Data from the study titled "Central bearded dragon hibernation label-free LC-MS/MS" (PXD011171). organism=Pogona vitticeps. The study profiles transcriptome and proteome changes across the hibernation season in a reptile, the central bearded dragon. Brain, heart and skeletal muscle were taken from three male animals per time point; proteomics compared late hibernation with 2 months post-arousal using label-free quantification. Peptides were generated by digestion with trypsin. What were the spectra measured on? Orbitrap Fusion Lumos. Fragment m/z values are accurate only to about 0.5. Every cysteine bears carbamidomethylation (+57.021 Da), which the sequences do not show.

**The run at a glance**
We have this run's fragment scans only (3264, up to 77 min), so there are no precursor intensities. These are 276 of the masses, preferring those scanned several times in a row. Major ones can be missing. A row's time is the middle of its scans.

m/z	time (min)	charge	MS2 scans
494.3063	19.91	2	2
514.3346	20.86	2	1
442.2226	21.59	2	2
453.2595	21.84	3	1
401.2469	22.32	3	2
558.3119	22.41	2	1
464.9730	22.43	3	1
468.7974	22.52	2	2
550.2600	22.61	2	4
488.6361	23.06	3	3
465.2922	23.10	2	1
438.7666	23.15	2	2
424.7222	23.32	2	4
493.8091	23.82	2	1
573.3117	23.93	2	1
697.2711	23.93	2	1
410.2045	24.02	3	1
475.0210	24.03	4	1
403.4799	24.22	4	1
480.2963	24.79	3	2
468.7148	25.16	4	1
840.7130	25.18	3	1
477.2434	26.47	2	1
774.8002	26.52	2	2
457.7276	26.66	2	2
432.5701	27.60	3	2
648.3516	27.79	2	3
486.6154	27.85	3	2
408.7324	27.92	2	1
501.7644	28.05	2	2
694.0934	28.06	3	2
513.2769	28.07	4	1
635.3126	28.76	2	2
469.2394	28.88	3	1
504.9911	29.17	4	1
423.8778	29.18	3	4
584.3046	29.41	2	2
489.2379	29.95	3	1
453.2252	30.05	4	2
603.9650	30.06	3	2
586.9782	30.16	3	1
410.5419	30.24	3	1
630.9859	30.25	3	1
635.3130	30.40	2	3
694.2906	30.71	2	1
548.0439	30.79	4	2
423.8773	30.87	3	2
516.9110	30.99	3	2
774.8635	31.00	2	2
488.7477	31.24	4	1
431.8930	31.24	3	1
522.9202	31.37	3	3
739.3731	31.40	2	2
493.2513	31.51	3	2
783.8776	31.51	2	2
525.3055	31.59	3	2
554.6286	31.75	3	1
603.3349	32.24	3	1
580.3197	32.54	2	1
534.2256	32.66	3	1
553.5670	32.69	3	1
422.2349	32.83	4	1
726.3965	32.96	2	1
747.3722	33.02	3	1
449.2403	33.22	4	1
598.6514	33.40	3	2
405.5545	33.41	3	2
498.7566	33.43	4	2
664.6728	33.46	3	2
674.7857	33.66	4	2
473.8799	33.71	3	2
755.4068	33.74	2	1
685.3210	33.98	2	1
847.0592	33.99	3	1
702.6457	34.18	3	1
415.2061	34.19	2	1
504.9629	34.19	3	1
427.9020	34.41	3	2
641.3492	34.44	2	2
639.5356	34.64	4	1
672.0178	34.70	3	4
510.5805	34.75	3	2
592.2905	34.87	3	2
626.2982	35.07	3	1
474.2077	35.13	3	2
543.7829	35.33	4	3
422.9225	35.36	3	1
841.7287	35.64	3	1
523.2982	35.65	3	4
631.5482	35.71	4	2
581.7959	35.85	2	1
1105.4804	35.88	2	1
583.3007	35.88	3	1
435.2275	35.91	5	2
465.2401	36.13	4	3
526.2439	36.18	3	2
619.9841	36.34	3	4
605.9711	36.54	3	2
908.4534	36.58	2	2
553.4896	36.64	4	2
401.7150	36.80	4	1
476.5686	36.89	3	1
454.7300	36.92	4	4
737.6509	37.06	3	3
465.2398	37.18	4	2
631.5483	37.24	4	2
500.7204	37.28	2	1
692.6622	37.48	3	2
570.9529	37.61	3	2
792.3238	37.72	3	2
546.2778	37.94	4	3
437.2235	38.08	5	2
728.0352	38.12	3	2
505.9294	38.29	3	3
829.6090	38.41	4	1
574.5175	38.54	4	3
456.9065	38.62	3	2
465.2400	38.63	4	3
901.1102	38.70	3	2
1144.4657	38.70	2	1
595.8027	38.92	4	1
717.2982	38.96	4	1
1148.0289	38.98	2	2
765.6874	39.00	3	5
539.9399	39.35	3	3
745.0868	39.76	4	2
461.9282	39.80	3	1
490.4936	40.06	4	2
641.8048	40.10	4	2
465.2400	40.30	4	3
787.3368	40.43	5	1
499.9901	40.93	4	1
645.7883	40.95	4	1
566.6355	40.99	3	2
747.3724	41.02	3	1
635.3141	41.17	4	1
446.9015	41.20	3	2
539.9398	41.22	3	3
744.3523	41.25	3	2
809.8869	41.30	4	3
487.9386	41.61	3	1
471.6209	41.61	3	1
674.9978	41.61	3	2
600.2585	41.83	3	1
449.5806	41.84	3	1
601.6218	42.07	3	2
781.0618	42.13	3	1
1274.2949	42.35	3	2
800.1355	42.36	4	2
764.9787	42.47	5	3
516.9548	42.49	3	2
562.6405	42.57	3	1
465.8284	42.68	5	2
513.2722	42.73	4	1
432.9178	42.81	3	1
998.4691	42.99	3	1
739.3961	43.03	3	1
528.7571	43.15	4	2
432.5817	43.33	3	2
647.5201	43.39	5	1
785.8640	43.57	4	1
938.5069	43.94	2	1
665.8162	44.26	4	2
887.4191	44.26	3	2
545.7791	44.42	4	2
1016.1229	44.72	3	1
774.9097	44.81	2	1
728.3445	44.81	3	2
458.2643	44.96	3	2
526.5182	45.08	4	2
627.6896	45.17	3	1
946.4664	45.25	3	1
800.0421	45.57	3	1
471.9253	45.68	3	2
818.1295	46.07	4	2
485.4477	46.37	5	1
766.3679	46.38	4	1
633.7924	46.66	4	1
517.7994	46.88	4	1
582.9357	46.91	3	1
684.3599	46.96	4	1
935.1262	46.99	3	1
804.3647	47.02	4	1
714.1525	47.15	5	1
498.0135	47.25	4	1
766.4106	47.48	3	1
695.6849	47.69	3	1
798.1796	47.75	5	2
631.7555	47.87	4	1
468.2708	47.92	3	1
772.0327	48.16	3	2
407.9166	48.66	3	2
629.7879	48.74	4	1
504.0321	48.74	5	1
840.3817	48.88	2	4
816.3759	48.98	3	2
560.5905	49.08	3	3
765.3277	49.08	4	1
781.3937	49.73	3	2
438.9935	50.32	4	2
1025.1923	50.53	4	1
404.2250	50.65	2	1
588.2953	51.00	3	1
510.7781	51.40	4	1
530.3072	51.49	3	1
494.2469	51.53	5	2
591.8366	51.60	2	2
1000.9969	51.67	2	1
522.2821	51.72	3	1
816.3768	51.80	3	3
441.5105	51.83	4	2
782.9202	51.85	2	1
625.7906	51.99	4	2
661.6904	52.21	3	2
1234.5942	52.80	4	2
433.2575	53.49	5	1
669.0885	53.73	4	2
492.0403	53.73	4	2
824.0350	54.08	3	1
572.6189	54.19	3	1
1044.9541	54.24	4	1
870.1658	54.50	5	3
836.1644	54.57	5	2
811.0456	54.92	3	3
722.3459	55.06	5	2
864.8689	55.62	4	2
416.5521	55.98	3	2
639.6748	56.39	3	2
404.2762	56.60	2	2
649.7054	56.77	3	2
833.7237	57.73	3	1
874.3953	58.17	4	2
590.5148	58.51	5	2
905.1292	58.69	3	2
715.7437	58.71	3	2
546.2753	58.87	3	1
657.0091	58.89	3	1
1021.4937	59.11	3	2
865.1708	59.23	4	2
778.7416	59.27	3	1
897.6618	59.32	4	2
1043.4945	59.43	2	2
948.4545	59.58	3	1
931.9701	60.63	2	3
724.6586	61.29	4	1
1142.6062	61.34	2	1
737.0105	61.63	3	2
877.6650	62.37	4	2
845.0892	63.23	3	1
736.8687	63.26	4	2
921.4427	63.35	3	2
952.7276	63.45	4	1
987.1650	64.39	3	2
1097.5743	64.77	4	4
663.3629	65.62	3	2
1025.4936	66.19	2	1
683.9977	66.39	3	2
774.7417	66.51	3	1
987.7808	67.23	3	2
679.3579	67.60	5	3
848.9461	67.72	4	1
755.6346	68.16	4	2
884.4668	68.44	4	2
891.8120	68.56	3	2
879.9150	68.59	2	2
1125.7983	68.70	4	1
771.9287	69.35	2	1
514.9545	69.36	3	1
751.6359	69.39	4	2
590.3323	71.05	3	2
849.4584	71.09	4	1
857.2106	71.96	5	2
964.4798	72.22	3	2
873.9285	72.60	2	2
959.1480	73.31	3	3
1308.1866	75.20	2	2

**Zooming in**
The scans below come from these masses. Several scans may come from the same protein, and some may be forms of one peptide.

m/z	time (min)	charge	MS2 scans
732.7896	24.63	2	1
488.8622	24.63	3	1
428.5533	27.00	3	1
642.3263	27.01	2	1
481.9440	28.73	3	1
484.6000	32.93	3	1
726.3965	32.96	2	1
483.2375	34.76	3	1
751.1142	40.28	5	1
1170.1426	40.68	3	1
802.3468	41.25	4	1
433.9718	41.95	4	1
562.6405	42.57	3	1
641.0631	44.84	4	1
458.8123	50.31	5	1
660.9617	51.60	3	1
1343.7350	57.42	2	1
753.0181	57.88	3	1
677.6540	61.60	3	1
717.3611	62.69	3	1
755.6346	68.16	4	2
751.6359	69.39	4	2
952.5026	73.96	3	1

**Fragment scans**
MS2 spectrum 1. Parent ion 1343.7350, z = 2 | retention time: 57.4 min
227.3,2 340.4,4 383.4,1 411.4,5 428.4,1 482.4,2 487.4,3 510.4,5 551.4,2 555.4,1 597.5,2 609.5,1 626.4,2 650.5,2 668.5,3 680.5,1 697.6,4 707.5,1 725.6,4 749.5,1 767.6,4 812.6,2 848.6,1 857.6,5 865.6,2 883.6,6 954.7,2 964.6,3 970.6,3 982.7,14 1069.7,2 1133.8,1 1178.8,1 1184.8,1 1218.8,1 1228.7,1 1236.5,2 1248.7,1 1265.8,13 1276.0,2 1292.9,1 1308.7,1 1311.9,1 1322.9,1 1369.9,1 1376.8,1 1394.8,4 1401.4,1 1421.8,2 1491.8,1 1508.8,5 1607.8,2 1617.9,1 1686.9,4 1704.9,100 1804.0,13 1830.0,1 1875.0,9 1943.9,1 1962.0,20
Ranked matches:
1. SKPELAVSAVPVNEPVVICPLPQSR, probability 99%
Peaks accounted for: 487.4 is y4+, 626.4 is b6+, 725.6 is b7+, 812.6 is b8+, 857.6 is y7+, 865.6 is b9-H2O+, 883.6 is b9+, 964.6 is b10-H2O+, 970.6 is y8+, 982.7 is b10+, 1069.7 is y9+, 1178.8 is b12+, 1265.8 is y11+, 1394.8 is y12+, 1421.8 is b14+, 1508.8 is y13+, 1607.8 is y14+, 1617.9 is b16+, 1686.9 is y15-H2O+, 1704.9 is y15+, 1804.0 is y16+, 1875.0 is y17+, 1962.0 is y18+

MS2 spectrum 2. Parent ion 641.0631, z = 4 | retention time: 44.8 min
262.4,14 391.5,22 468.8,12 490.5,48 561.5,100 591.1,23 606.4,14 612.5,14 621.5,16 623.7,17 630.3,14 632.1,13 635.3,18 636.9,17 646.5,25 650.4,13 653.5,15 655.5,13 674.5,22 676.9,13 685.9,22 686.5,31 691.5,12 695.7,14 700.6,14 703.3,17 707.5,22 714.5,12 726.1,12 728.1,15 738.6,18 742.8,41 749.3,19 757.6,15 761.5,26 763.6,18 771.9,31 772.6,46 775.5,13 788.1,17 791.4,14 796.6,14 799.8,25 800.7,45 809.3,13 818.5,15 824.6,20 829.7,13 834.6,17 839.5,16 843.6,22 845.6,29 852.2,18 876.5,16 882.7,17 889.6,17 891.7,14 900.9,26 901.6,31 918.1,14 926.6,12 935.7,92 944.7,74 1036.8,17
Ranked matches:
1. GKPSEQRVEETELDSDSLAVESR, probability 99%
Peaks accounted for: 262.4 is y2+, 391.5 is y3+, 490.5 is y4+, 561.5 is y5+, 621.5 is b11++, 636.9 is precursor-H2O++++, 674.5 is y6+, 742.8 is b13++, 761.5 is y7+, 843.6 is b15++, 876.5 is y8+, 882.7 is b8+, 935.7 is b17-H2O++, 944.7 is b17++, 1036.8 is b19++

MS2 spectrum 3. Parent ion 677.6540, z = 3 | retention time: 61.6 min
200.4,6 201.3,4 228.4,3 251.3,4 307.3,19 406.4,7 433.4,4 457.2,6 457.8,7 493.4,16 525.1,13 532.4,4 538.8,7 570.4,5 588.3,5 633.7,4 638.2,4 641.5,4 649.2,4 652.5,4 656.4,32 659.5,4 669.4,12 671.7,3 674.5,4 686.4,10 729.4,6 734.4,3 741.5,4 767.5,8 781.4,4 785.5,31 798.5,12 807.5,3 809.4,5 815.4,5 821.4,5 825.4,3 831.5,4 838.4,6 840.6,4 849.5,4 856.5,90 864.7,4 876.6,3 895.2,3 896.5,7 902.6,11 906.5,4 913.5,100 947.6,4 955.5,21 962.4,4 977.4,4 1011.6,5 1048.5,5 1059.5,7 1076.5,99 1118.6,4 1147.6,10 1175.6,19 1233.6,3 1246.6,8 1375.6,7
Ranked matches:
1. NLDRAVEDYVAEYSVCK, probability 99%
Peaks accounted for: 200.4 is a2+, 228.4 is b2+, 307.3 is y2+, 406.4 is y3+, 457.2 is b8++, 493.4 is y4+, 538.8 is b9++, 570.4 is b5+, 588.3 is b10++, 652.5 is b6-NH3+, 656.4 is y5+, 669.4 is b6+, 781.4 is b7-NH3+, 785.5 is y6+, 798.5 is b7+, 838.4 is y7-H2O+, 856.5 is y7+, 902.6 is y15++, 913.5 is b8+, 955.5 is y8+, 1076.5 is b9+, 1118.6 is y9+, 1175.6 is b10+, 1233.6 is y10+, 1246.6 is b11+, 1375.6 is b12+

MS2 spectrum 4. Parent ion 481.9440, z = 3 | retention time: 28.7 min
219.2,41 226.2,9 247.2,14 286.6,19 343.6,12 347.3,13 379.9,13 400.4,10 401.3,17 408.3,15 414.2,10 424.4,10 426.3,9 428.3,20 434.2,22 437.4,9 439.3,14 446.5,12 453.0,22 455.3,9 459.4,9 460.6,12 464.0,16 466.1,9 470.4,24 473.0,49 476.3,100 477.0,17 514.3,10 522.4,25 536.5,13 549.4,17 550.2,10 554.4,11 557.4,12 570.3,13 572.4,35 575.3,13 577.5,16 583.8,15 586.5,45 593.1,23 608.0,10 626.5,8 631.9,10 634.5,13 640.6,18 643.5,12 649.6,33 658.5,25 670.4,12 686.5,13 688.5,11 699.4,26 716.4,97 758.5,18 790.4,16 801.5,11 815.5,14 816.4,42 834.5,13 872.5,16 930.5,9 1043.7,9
Ranked matches:
1. KSGSLVANVVNDLK, probability 98%
Peaks accounted for: 401.3 is y7++, 455.3 is b5-H2O+, 473.0 is b5+, 476.3 is precursor-H2O+++, 554.4 is b6-H2O+, 570.3 is y5-H2O+, 572.4 is b6+, 586.5 is y11++, 593.1 is b12++, 643.5 is b7+, 649.6 is b13++, 658.5 is y13++, 670.4 is y6-NH3+, 801.5 is y7+, 872.5 is y8+

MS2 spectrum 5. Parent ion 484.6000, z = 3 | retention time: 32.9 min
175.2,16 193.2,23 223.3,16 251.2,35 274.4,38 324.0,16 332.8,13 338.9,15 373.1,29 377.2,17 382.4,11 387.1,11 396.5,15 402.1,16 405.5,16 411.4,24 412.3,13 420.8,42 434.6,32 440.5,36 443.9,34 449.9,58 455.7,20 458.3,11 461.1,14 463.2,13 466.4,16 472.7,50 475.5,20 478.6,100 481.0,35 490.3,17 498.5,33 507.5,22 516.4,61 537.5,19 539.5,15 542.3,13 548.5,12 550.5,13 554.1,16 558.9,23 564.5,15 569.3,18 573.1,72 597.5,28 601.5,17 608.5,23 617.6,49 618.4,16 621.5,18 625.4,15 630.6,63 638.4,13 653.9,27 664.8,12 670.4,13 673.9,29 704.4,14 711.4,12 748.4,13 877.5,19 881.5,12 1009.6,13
Ranked matches:
1. HLKPVEQKAIDSS, probability 99%
Peaks accounted for: 175.2 is y2-H2O+, 193.2 is y2+, 223.3 is a2+, 251.2 is b2+, 420.8 is b11+++, 449.9 is b12+++, 458.3 is b4-H2O+, 478.6 is precursor-H2O+++, 481.0 is b8++, 507.5 is b9-H2O++, 516.4 is b9++, 537.5 is y10++, 573.1 is b10++, 601.5 is y11++, 621.5 is b11-H2O++, 630.6 is b11++, 673.9 is b12++, 704.4 is b6+, 748.4 is y7+, 877.5 is y8+

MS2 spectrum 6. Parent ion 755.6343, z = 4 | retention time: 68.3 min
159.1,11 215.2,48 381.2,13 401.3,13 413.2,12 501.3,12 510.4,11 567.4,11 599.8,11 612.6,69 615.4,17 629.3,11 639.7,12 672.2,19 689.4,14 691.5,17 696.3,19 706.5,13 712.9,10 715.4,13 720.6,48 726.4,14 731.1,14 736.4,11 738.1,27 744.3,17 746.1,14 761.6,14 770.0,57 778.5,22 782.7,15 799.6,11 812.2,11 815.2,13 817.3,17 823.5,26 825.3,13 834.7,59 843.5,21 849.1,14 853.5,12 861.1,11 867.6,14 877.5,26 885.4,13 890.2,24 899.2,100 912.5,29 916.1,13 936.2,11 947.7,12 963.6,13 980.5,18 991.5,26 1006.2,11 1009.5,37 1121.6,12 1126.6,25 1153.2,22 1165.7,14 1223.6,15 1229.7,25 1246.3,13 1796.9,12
Ranked matches:
1. KM[Oxidation]VQWKPWEPLVEEPPADQWKWPV, probability 98%
Peaks accounted for: 159.1 is W immonium, 215.2 is y2+, 401.3 is y3+, 599.8 is b14+++, 612.6 is y10++, 615.4 is b9++, 672.2 is b5-NH3+, 689.4 is b5+, 715.4 is y5+, 720.6 is b11++, 770.0 is b12++, 817.3 is b6+, 834.7 is b13++, 843.5 is y6+, 890.2 is b14-H2O++, 899.2 is b14++, 947.7 is b15++, 1126.6 is y9+, 1153.2 is b19++, 1223.6 is y10+, 1229.7 is b9+, 1246.3 is b20++, 1796.9 is b14+

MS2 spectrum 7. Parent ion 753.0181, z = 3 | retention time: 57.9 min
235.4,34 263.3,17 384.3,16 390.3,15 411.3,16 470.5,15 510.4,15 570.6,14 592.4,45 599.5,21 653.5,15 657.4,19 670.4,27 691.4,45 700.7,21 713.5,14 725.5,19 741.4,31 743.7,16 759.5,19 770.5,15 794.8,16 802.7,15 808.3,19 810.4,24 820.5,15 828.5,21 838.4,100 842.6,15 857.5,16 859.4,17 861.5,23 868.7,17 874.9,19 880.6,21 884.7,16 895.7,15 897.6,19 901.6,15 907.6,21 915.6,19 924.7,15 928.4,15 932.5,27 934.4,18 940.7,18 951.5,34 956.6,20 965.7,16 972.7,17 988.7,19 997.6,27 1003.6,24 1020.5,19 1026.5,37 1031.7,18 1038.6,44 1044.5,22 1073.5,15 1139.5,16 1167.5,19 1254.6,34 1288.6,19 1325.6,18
Ranked matches:
1. YVPSAQSGAAASESLFVSDHAY, probability 99%
Peaks accounted for: 263.3 is b2+, 390.3 is y3+, 592.4 is y5+, 691.4 is y6+, 725.5 is y14-H2O++, 838.4 is y7+, 861.5 is b9+, 932.5 is b10+, 934.4 is b19++, 940.7 is y19-H2O++, 951.5 is y8+, 1020.5 is y9-H2O+, 1038.6 is y9+, 1167.5 is y10+, 1254.6 is y11+, 1325.6 is y12+

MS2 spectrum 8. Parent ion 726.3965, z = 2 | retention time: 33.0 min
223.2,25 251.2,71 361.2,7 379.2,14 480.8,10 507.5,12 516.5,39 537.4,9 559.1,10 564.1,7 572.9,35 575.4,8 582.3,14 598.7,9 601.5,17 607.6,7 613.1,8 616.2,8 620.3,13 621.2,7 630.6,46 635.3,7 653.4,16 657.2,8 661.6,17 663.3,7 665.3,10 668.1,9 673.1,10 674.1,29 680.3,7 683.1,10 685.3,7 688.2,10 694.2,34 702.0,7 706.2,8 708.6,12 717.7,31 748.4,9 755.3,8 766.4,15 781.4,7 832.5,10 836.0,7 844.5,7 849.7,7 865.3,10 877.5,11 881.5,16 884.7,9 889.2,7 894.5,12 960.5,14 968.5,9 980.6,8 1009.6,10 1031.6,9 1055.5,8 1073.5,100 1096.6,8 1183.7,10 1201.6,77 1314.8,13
Same neutral mass as scan 5, in a different charge state and at about the same time. Recurring here: that scan's b2+, b9++, b10++, b11++, y7+, y8+, y10++ and y11++.
Ranked matches:
1. HLKPVEQKAIDSS, probability 99%
Peaks accounted for: 223.2 is a2+, 251.2 is b2+, 361.2 is b3-H2O+, 379.2 is b3+, 516.5 is b9++, 537.4 is y10++, 572.9 is b10++, 575.4 is b5+, 601.5 is y11++, 620.3 is y6+, 630.6 is b11++, 717.7 is precursor-H2O++, 748.4 is y7+, 832.5 is b7+, 877.5 is y8+, 960.5 is b8+, 1031.6 is b9+, 1055.5 is y10-H2O+, 1073.5 is y10+, 1183.7 is y11-H2O+, 1201.6 is y11+, 1314.8 is y12+

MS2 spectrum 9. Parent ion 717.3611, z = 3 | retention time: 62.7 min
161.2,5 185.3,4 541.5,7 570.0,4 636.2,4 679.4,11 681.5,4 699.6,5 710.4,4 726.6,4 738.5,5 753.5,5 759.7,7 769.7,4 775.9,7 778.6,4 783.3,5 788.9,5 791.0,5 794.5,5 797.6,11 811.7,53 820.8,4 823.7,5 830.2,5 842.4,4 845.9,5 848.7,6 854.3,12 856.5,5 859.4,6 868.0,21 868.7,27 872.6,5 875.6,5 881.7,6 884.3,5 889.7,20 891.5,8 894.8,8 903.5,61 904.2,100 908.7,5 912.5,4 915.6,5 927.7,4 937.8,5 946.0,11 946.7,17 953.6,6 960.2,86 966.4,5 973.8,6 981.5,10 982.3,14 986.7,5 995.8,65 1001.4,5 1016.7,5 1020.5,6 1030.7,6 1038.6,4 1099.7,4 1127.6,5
Ranked matches:
1. FMERDPDELRFNAIALAAA, probability 99%
Peaks accounted for: 161.2 is y2+, 679.4 is b5+, 775.9 is b12++, 811.7 is b13++, 868.0 is b14++, 891.5 is b7+, 903.5 is b15++, 960.2 is b16++, 995.8 is b17++, 1020.5 is b8+

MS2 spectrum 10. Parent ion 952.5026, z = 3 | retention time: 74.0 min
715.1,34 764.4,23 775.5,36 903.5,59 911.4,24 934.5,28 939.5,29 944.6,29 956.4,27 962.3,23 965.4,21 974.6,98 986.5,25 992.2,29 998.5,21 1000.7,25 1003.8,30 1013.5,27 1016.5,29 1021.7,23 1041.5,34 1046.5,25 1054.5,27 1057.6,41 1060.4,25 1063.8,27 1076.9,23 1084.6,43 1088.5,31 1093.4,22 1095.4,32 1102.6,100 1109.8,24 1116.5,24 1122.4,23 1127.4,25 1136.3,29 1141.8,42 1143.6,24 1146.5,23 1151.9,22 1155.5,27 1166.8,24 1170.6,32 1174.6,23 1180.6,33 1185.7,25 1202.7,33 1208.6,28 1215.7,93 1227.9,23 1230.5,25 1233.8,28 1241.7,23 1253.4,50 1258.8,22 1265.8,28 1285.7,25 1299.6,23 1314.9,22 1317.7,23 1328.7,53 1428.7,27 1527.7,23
Ranked matches:
1. LENKINCGQIEEVILQAQSELSLAR, probability 99%
Peaks accounted for: 764.4 is b13++, 775.5 is y7+, 903.5 is y8+, 974.6 is y9+, 1041.5 is b18++, 1057.6 is b9+, 1084.6 is b19++, 1102.6 is y10+, 1170.6 is b10+, 1215.7 is y11+, 1299.6 is b11+, 1328.7 is y12+, 1428.7 is b12+, 1527.7 is b13+

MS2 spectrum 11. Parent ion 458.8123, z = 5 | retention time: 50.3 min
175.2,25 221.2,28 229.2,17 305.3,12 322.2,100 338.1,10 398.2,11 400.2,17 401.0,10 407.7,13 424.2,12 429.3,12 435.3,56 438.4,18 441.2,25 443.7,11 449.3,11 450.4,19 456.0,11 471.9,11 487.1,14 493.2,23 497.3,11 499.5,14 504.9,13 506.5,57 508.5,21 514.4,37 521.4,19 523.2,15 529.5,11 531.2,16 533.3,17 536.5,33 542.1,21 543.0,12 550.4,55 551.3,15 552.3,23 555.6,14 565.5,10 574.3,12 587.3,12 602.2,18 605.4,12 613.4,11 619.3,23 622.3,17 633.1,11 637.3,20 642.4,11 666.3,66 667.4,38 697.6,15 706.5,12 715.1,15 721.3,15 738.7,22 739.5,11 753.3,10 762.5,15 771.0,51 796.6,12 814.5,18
Ranked matches: no reliable match

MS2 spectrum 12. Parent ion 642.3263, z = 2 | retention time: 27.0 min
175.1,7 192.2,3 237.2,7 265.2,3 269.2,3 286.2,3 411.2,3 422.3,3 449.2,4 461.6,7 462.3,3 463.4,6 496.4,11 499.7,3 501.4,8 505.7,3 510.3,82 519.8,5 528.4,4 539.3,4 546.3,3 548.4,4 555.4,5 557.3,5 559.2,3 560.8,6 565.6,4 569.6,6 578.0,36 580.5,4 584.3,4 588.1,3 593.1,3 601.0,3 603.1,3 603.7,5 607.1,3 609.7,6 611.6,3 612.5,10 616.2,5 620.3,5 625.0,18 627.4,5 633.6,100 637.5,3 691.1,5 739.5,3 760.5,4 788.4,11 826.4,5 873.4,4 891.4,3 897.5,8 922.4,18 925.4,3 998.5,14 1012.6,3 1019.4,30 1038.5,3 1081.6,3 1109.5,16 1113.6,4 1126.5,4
Ranked matches:
1. ERTASNEHLAR, probability 99%
Peaks accounted for: 175.1 is y1+, 269.2 is b2-NH3+, 286.2 is b2+, 449.2 is y8++, 496.4 is y4+, 499.7 is y9++, 578.0 is y10++, 633.6 is precursor-H2O++, 739.5 is y6+, 788.4 is b7+, 826.4 is y7+, 897.5 is y8+, 925.4 is b8+, 998.5 is y9+, 1038.5 is b9+, 1081.6 is a10+, 1109.5 is b10+

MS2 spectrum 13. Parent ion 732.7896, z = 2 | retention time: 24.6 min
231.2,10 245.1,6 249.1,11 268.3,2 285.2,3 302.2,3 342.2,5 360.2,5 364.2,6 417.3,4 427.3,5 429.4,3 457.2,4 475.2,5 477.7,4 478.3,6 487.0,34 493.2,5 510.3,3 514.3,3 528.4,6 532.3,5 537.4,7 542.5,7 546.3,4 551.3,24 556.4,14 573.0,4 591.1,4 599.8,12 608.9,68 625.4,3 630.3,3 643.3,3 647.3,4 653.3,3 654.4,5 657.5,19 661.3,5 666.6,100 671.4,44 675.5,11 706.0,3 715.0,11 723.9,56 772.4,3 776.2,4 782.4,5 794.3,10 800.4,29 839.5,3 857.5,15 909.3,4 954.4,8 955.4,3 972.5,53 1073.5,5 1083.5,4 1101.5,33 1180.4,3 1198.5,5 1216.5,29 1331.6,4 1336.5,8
Ranked matches:
1. KRAAEDEGDEDDD, probability 99%
Peaks accounted for: 231.2 is y2-H2O+, 249.1 is y2+, 268.3 is b2-NH3+, 285.2 is b2+, 364.2 is y3+, 427.3 is b4+, 475.2 is y4-H2O+, 487.0 is b9++, 493.2 is y4+, 528.4 is a5+, 551.3 is b10++, 556.4 is b5+, 599.8 is b11-H2O++, 608.9 is b11++, 647.3 is y6-H2O+, 653.3 is b6-H2O+, 654.4 is b6-NH3+, 657.5 is b12-H2O++, 666.6 is b12++, 671.4 is b6+, 723.9 is precursor-H2O++, 772.4 is a7+, 776.2 is y7-H2O+, 782.4 is b7-H2O+, 794.3 is y7+, 800.4 is b7+, 839.5 is b8-H2O+, 857.5 is b8+, 909.3 is y8+, 954.4 is b9-H2O+, 972.5 is b9+, 1073.5 is a10+, 1083.5 is b10-H2O+, 1101.5 is b10+, 1180.4 is y11+, 1198.5 is b11-H2O+, 1216.5 is b11+, 1331.6 is b12+, 1336.5 is y12+

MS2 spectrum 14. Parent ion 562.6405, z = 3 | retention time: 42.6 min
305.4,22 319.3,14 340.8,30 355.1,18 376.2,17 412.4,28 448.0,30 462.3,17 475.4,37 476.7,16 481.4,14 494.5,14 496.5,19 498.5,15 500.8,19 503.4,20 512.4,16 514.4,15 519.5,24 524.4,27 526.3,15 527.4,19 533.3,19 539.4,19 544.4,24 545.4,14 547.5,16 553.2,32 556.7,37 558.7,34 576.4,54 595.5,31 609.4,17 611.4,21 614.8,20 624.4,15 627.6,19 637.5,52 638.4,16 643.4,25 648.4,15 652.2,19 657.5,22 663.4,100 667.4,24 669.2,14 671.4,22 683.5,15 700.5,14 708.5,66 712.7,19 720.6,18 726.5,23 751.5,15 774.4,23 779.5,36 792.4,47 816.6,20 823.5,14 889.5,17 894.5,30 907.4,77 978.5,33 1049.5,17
Ranked matches:
1. APGKGILAADESTGSIAK, probability 99%
Peaks accounted for: 319.3 is b7++, 448.0 is b10++, 475.4 is y5+, 503.4 is b11-H2O++, 512.4 is b11++, 524.4 is b6+, 556.7 is precursor-H2O+++, 576.4 is y6+, 637.5 is b7+, 663.4 is y7+, 708.5 is b8+, 779.5 is b9+, 792.4 is y8+, 894.5 is b10+, 907.4 is y9+, 978.5 is y10+, 1049.5 is y11+

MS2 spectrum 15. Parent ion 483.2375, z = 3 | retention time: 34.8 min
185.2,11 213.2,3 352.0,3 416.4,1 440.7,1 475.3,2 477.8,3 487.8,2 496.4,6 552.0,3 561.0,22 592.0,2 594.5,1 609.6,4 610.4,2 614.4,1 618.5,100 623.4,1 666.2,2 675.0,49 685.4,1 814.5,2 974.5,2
Ranked matches:
1. VIM[Oxidation]PCNWWVAR, probability 90%
Peaks accounted for: 185.2 is a2+, 213.2 is b2+, 496.4 is y7++, 618.5 is y9++, 675.0 is y10++, 974.5 is y7-NH3+

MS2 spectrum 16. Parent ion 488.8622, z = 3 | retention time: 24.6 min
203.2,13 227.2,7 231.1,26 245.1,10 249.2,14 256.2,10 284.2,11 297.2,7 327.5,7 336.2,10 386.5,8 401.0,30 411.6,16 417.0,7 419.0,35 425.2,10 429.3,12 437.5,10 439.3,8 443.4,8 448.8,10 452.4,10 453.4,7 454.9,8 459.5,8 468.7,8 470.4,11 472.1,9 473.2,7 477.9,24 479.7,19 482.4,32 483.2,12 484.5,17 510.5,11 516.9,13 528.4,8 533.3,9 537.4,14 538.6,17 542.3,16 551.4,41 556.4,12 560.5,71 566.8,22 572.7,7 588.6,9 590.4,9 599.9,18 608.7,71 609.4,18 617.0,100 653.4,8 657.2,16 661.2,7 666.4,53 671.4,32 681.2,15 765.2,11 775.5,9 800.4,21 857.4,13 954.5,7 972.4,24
Same neutral mass as scan 13, at another charge and at about the same time. Recurring here: that scan's b6+, b7+, b8+, b9+, b10++, b11++, b12++ and y2+.
Ranked matches:
1. KRAAEDEGDEDDD, probability 99%
Peaks accounted for: 231.1 is y2-H2O+, 249.2 is y2+, 336.2 is b6++, 401.0 is b7++, 429.3 is b8++, 477.9 is b9-H2O++, 483.2 is precursor-H2O+++, 528.4 is a5+, 542.3 is b10-H2O++, 551.4 is b10++, 556.4 is b5+, 599.9 is b11-H2O++, 608.7 is b11++, 653.4 is b6-H2O+, 666.4 is b12++, 671.4 is b6+, 800.4 is b7+, 857.4 is b8+, 954.5 is b9-H2O+, 972.4 is b9+

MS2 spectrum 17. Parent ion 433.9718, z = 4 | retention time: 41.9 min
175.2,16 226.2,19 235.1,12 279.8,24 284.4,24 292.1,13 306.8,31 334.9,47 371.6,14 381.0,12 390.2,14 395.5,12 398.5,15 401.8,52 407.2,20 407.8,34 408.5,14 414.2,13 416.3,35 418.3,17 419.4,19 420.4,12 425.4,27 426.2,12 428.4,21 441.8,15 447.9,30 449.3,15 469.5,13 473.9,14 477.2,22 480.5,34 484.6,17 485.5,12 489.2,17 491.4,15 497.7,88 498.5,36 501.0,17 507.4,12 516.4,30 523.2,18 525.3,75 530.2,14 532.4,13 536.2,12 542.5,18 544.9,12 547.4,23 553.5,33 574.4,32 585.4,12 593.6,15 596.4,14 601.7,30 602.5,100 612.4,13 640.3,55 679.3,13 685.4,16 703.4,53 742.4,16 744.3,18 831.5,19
Ranked matches:
1. SGKGFYVYQEGVKDR, probability 98%
Peaks accounted for: 175.2 is y1+, 416.3 is y7++, 418.3 is y3+, 477.2 is b5+, 497.7 is y8++, 547.4 is y9++, 574.4 is y5+, 640.3 is b6+, 685.4 is y6-H2O+, 703.4 is y6+, 831.5 is y7+

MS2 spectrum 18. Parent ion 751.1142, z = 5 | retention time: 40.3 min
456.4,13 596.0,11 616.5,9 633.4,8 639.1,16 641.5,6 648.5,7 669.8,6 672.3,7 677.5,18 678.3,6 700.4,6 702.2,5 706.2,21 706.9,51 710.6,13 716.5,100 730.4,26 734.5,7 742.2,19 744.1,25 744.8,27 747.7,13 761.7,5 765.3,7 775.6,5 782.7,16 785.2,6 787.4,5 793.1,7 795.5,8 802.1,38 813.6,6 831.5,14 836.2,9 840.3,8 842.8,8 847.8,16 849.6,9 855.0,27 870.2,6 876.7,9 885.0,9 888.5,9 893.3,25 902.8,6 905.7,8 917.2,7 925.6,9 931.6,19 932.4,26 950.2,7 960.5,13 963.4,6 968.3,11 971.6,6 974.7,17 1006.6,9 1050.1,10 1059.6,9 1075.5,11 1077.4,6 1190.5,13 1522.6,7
Ranked matches:
1. SRLVCNTEDDCGDLSDEAECENERPPPCRDR, probability 99%
Peaks accounted for: 456.4 is b4+, 596.0 is b10++, 616.5 is b5+, 639.1 is y15+++, 677.5 is y16+++, 730.4 is b6+, 744.1 is y18+++, 747.7 is precursor-H2O^5, 782.7 is y19+++, 831.5 is b7+, 855.0 is y21+++, 893.3 is y22+++ or y14++, 931.6 is y23+++, 960.5 is b8+, 1006.6 is y16-H2O++, 1075.5 is b9+, 1190.5 is b10+, 1522.6 is b13+

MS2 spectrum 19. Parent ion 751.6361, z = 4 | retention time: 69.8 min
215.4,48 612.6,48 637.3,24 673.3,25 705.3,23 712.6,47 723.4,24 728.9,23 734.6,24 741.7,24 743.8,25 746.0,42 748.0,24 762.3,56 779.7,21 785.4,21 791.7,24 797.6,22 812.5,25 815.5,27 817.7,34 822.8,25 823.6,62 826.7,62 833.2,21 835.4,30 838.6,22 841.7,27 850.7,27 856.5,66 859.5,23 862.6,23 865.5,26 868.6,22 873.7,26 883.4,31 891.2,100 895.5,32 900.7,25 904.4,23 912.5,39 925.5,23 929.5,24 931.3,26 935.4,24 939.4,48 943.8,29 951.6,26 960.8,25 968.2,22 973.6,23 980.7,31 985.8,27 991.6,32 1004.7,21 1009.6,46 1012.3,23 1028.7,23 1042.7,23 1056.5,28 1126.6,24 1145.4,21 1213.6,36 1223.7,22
Compared with scan 6, this peptide measures about 15.99 Da lighter. The peaks in common include scan 6's y2+, y9+, y10+ and y10++. Shifted by that mass, divided by the ion's charge: that scan's b5+ to 673.3, b9+ to 1213.6, b11++ to 712.6, b12++ to 762.3, b13++ to 826.7.
Ranked matches:
1. KMVQWKPWEPLVEEPPADQWKWPV, probability 90%
Peaks accounted for: 215.4 is y2+, 612.6 is y10++, 673.3 is b5+, 712.6 is b11++, 741.7 is y12++, 762.3 is b12++, 826.7 is b13++, 868.6 is b21+++, 891.2 is b14++, 939.4 is b15++, 951.6 is y16-H2O++, 960.8 is y16++, 1126.6 is y9+, 1145.4 is b19++, 1213.6 is b9+, 1223.7 is y10+

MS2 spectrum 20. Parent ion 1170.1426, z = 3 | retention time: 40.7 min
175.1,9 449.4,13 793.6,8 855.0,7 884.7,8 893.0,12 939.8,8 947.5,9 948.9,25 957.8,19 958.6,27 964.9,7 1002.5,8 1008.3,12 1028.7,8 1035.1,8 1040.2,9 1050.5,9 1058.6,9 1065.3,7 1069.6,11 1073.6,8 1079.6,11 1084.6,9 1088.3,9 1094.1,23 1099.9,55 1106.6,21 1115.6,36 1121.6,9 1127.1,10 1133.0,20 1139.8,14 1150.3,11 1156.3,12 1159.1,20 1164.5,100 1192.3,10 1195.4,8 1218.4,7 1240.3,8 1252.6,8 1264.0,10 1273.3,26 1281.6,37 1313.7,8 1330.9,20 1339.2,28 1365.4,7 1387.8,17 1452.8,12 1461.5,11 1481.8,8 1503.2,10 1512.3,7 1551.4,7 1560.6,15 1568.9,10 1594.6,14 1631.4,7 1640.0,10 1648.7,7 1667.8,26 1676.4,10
Ranked matches:
1. LVCNTEDDCGDLSDEAECENERPPPCRDR, probability 90%
Peaks accounted for: 175.1 is y1+, 449.4 is y7++, 793.6 is y12++, 855.0 is y21+++, 947.5 is b8+, 948.9 is y15-H2O++, 957.8 is y15++, 1008.3 is y25+++, 1099.9 is y27+++, 1115.6 is y18++, 1281.6 is y21++, 1339.2 is y22++, 1461.5 is y24++ or b13-H2O+, 1568.9 is y26++, 1594.6 is b14+, 1648.7 is y27++, 1667.8 is b28++

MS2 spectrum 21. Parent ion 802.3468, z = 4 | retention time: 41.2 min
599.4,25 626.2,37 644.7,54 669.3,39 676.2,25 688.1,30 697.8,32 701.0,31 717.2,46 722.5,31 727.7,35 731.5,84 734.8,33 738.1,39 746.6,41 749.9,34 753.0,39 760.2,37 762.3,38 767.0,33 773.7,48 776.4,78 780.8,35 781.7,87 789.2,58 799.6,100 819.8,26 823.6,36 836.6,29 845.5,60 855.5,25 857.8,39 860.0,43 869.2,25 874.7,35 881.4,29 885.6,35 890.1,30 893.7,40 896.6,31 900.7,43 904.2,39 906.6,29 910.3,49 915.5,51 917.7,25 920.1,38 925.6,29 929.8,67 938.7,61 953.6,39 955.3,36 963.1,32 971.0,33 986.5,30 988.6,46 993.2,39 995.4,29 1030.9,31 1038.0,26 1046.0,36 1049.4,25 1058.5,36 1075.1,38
Ranked matches:
1. ACLTHCWEGSEGEEVSCPQCRENVRR, probability 90%
Peaks accounted for: 688.1 is y10++, 836.6 is y13-H2O++, 845.5 is y13++ or b21+++, 910.3 is y14++, 938.7 is y15++, 1058.5 is b8+, 1075.1 is y18++

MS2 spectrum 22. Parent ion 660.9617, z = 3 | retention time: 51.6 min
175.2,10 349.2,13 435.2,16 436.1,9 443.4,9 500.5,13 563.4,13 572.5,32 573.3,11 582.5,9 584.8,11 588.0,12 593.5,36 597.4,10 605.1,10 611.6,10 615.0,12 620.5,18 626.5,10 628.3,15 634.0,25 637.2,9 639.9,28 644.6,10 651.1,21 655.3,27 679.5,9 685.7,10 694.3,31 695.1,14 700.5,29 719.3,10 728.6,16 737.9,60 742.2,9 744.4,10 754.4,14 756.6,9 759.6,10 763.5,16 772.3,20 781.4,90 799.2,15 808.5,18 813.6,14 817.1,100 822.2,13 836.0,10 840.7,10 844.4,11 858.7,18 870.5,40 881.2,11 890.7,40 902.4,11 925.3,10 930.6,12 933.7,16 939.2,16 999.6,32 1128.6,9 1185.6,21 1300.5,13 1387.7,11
Ranked matches:
1. NSM[Oxidation]ASSSDGEEGLQHFLR, probability 99%
Peaks accounted for: 175.2 is y1+, 349.2 is b3+, 435.2 is y3+, 500.5 is y8++, 572.5 is y4+, 573.3 is y4+ 13C, 584.8 is b12++, 593.5 is y10++, 651.1 is y11++, 655.3 is precursor-H2O+++, 694.3 is y12++, 700.5 is y5+, 737.9 is y13++, 781.4 is y14++, 813.6 is y6+, 817.1 is y15++, 870.5 is y7+, 890.7 is y16++, 999.6 is y8+, 1128.6 is y9+, 1185.6 is y10+, 1300.5 is y11+, 1387.7 is y12+

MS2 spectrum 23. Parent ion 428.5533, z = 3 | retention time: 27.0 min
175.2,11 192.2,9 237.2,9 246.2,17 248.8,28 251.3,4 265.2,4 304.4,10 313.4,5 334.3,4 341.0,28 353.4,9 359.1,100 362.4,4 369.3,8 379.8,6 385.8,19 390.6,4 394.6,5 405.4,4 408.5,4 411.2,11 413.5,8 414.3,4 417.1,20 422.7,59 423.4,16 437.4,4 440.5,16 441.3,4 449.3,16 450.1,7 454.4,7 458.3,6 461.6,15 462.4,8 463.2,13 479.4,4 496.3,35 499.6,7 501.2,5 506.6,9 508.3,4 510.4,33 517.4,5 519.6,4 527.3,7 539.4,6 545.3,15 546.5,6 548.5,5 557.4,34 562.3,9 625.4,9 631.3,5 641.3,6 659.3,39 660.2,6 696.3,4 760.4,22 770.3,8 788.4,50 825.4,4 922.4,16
Same neutral mass as scan 12, in a different charge state and at about the same time. Shared peaks include scan 12's b7+, y1+, y4+ and y8++.
Ranked matches:
1. ERTASNEHLAR, probability 99%
Peaks accounted for: 175.2 is y1+, 246.2 is y2+, 248.8 is y4++, 304.4 is y5-H2O++, 313.4 is y5++, 359.1 is y3+, 369.3 is b3-H2O+, 385.8 is b7-H2O++ or y10+++, 422.7 is precursor-H2O+++, 449.3 is y8++, 458.3 is b4+, 463.2 is b8++, 496.3 is y4+, 527.3 is b5-H2O+, 545.3 is b5+, 546.5 is b5+ 13C, 625.4 is y5+, 641.3 is b6-H2O+, 659.3 is b6+, 660.2 is b6+ 13C, 770.3 is b7-H2O+, 788.4 is b7+

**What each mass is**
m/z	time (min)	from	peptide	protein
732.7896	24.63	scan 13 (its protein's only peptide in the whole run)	KRAAEDEGDEDDD	ANP32E (rests on one peptide)
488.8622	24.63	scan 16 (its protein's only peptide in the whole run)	KRAAEDEGDEDDD	ANP32E (rests on one peptide)
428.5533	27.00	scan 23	ERTASNEHLAR	CHCHD3
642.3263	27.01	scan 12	ERTASNEHLAR	CHCHD3
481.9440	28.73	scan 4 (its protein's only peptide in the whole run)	KSGSLVANVVNDLK	Protocadherin beta-15-like isoform X3 (A0ABM5G9Z7) (rests on one peptide)
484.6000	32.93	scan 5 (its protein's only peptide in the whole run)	HLKPVEQKAIDSS	MRPL30 (rests on one peptide)
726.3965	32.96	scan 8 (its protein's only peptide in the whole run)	HLKPVEQKAIDSS	MRPL30 (rests on one peptide)
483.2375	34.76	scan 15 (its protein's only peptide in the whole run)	VIM[Oxidation]PCNWWVAR	TNMD (rests on one peptide)
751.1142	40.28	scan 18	SRLVCNTEDDCGDLSDEAECENERPPPCRDR	Complement component C9 (A0ABM5FU52)
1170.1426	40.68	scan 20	LVCNTEDDCGDLSDEAECENERPPPCRDR	Complement component C9 (A0ABM5FU52)
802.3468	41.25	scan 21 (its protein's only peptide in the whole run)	ACLTHCWEGSEGEEVSCPQCRENVRR	RING-type E3 ubiquitin transferase (A0ABM5FHG5) (rests on one peptide)
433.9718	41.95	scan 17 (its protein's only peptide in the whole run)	SGKGFYVYQEGVKDR	enoyl-CoA hydratase (A0A6J0VAI3) (rests on one peptide)
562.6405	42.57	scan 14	APGKGILAADESTGSIAK	ALDOA
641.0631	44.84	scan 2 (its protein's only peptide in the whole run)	GKPSEQRVEETELDSDSLAVESR	Scaffold attachment factor B2-like isoform X1 (A0ABM5EM94) (rests on one peptide)
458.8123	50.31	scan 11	unknown	-
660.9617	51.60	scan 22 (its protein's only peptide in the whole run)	NSM[Oxidation]ASSSDGEEGLQHFLR	POPDC1 (rests on one peptide)
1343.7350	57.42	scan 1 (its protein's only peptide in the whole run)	SKPELAVSAVPVNEPVVICPLPQSR	MRPL50 (rests on one peptide)
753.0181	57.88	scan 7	YVPSAQSGAAASESLFVSDHAY	ALDOA
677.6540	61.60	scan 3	NLDRAVEDYVAEYSVCK	Complement component C9 (A0ABM5FU52)
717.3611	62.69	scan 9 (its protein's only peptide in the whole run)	FMERDPDELRFNAIALAAA	UCHL3 (rests on one peptide)
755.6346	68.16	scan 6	KM[Oxidation]VQWKPWEPLVEEPPADQWKWPV	NDUFA5
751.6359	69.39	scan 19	KMVQWKPWEPLVEEPPADQWKWPV	NDUFA5
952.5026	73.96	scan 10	LENKINCGQIEEVILQAQSELSLAR	NDUFA5

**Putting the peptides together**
- Scans 3, 18 and 20: 3 peptides of Complement component C9 (C9, A0ABM5FU52). These scans cover residues 132-162 and 506-522 of its 620 residues.
- Scans 6, 10 and 19: 2 peptides of NADH dehydrogenase [ubiquinone] 1 alpha subcomplex subunit 5 (NDUFA5, A0A6J0UHS9). These scans cover residues 68-116 of its 116 residues.
- Scans 7 and 14: 2 peptides of Fructose-bisphosphate aldolase (ALDOA, A0A6J0U140). These scans cover residues 25-42 and 343-364 of its 364 residues.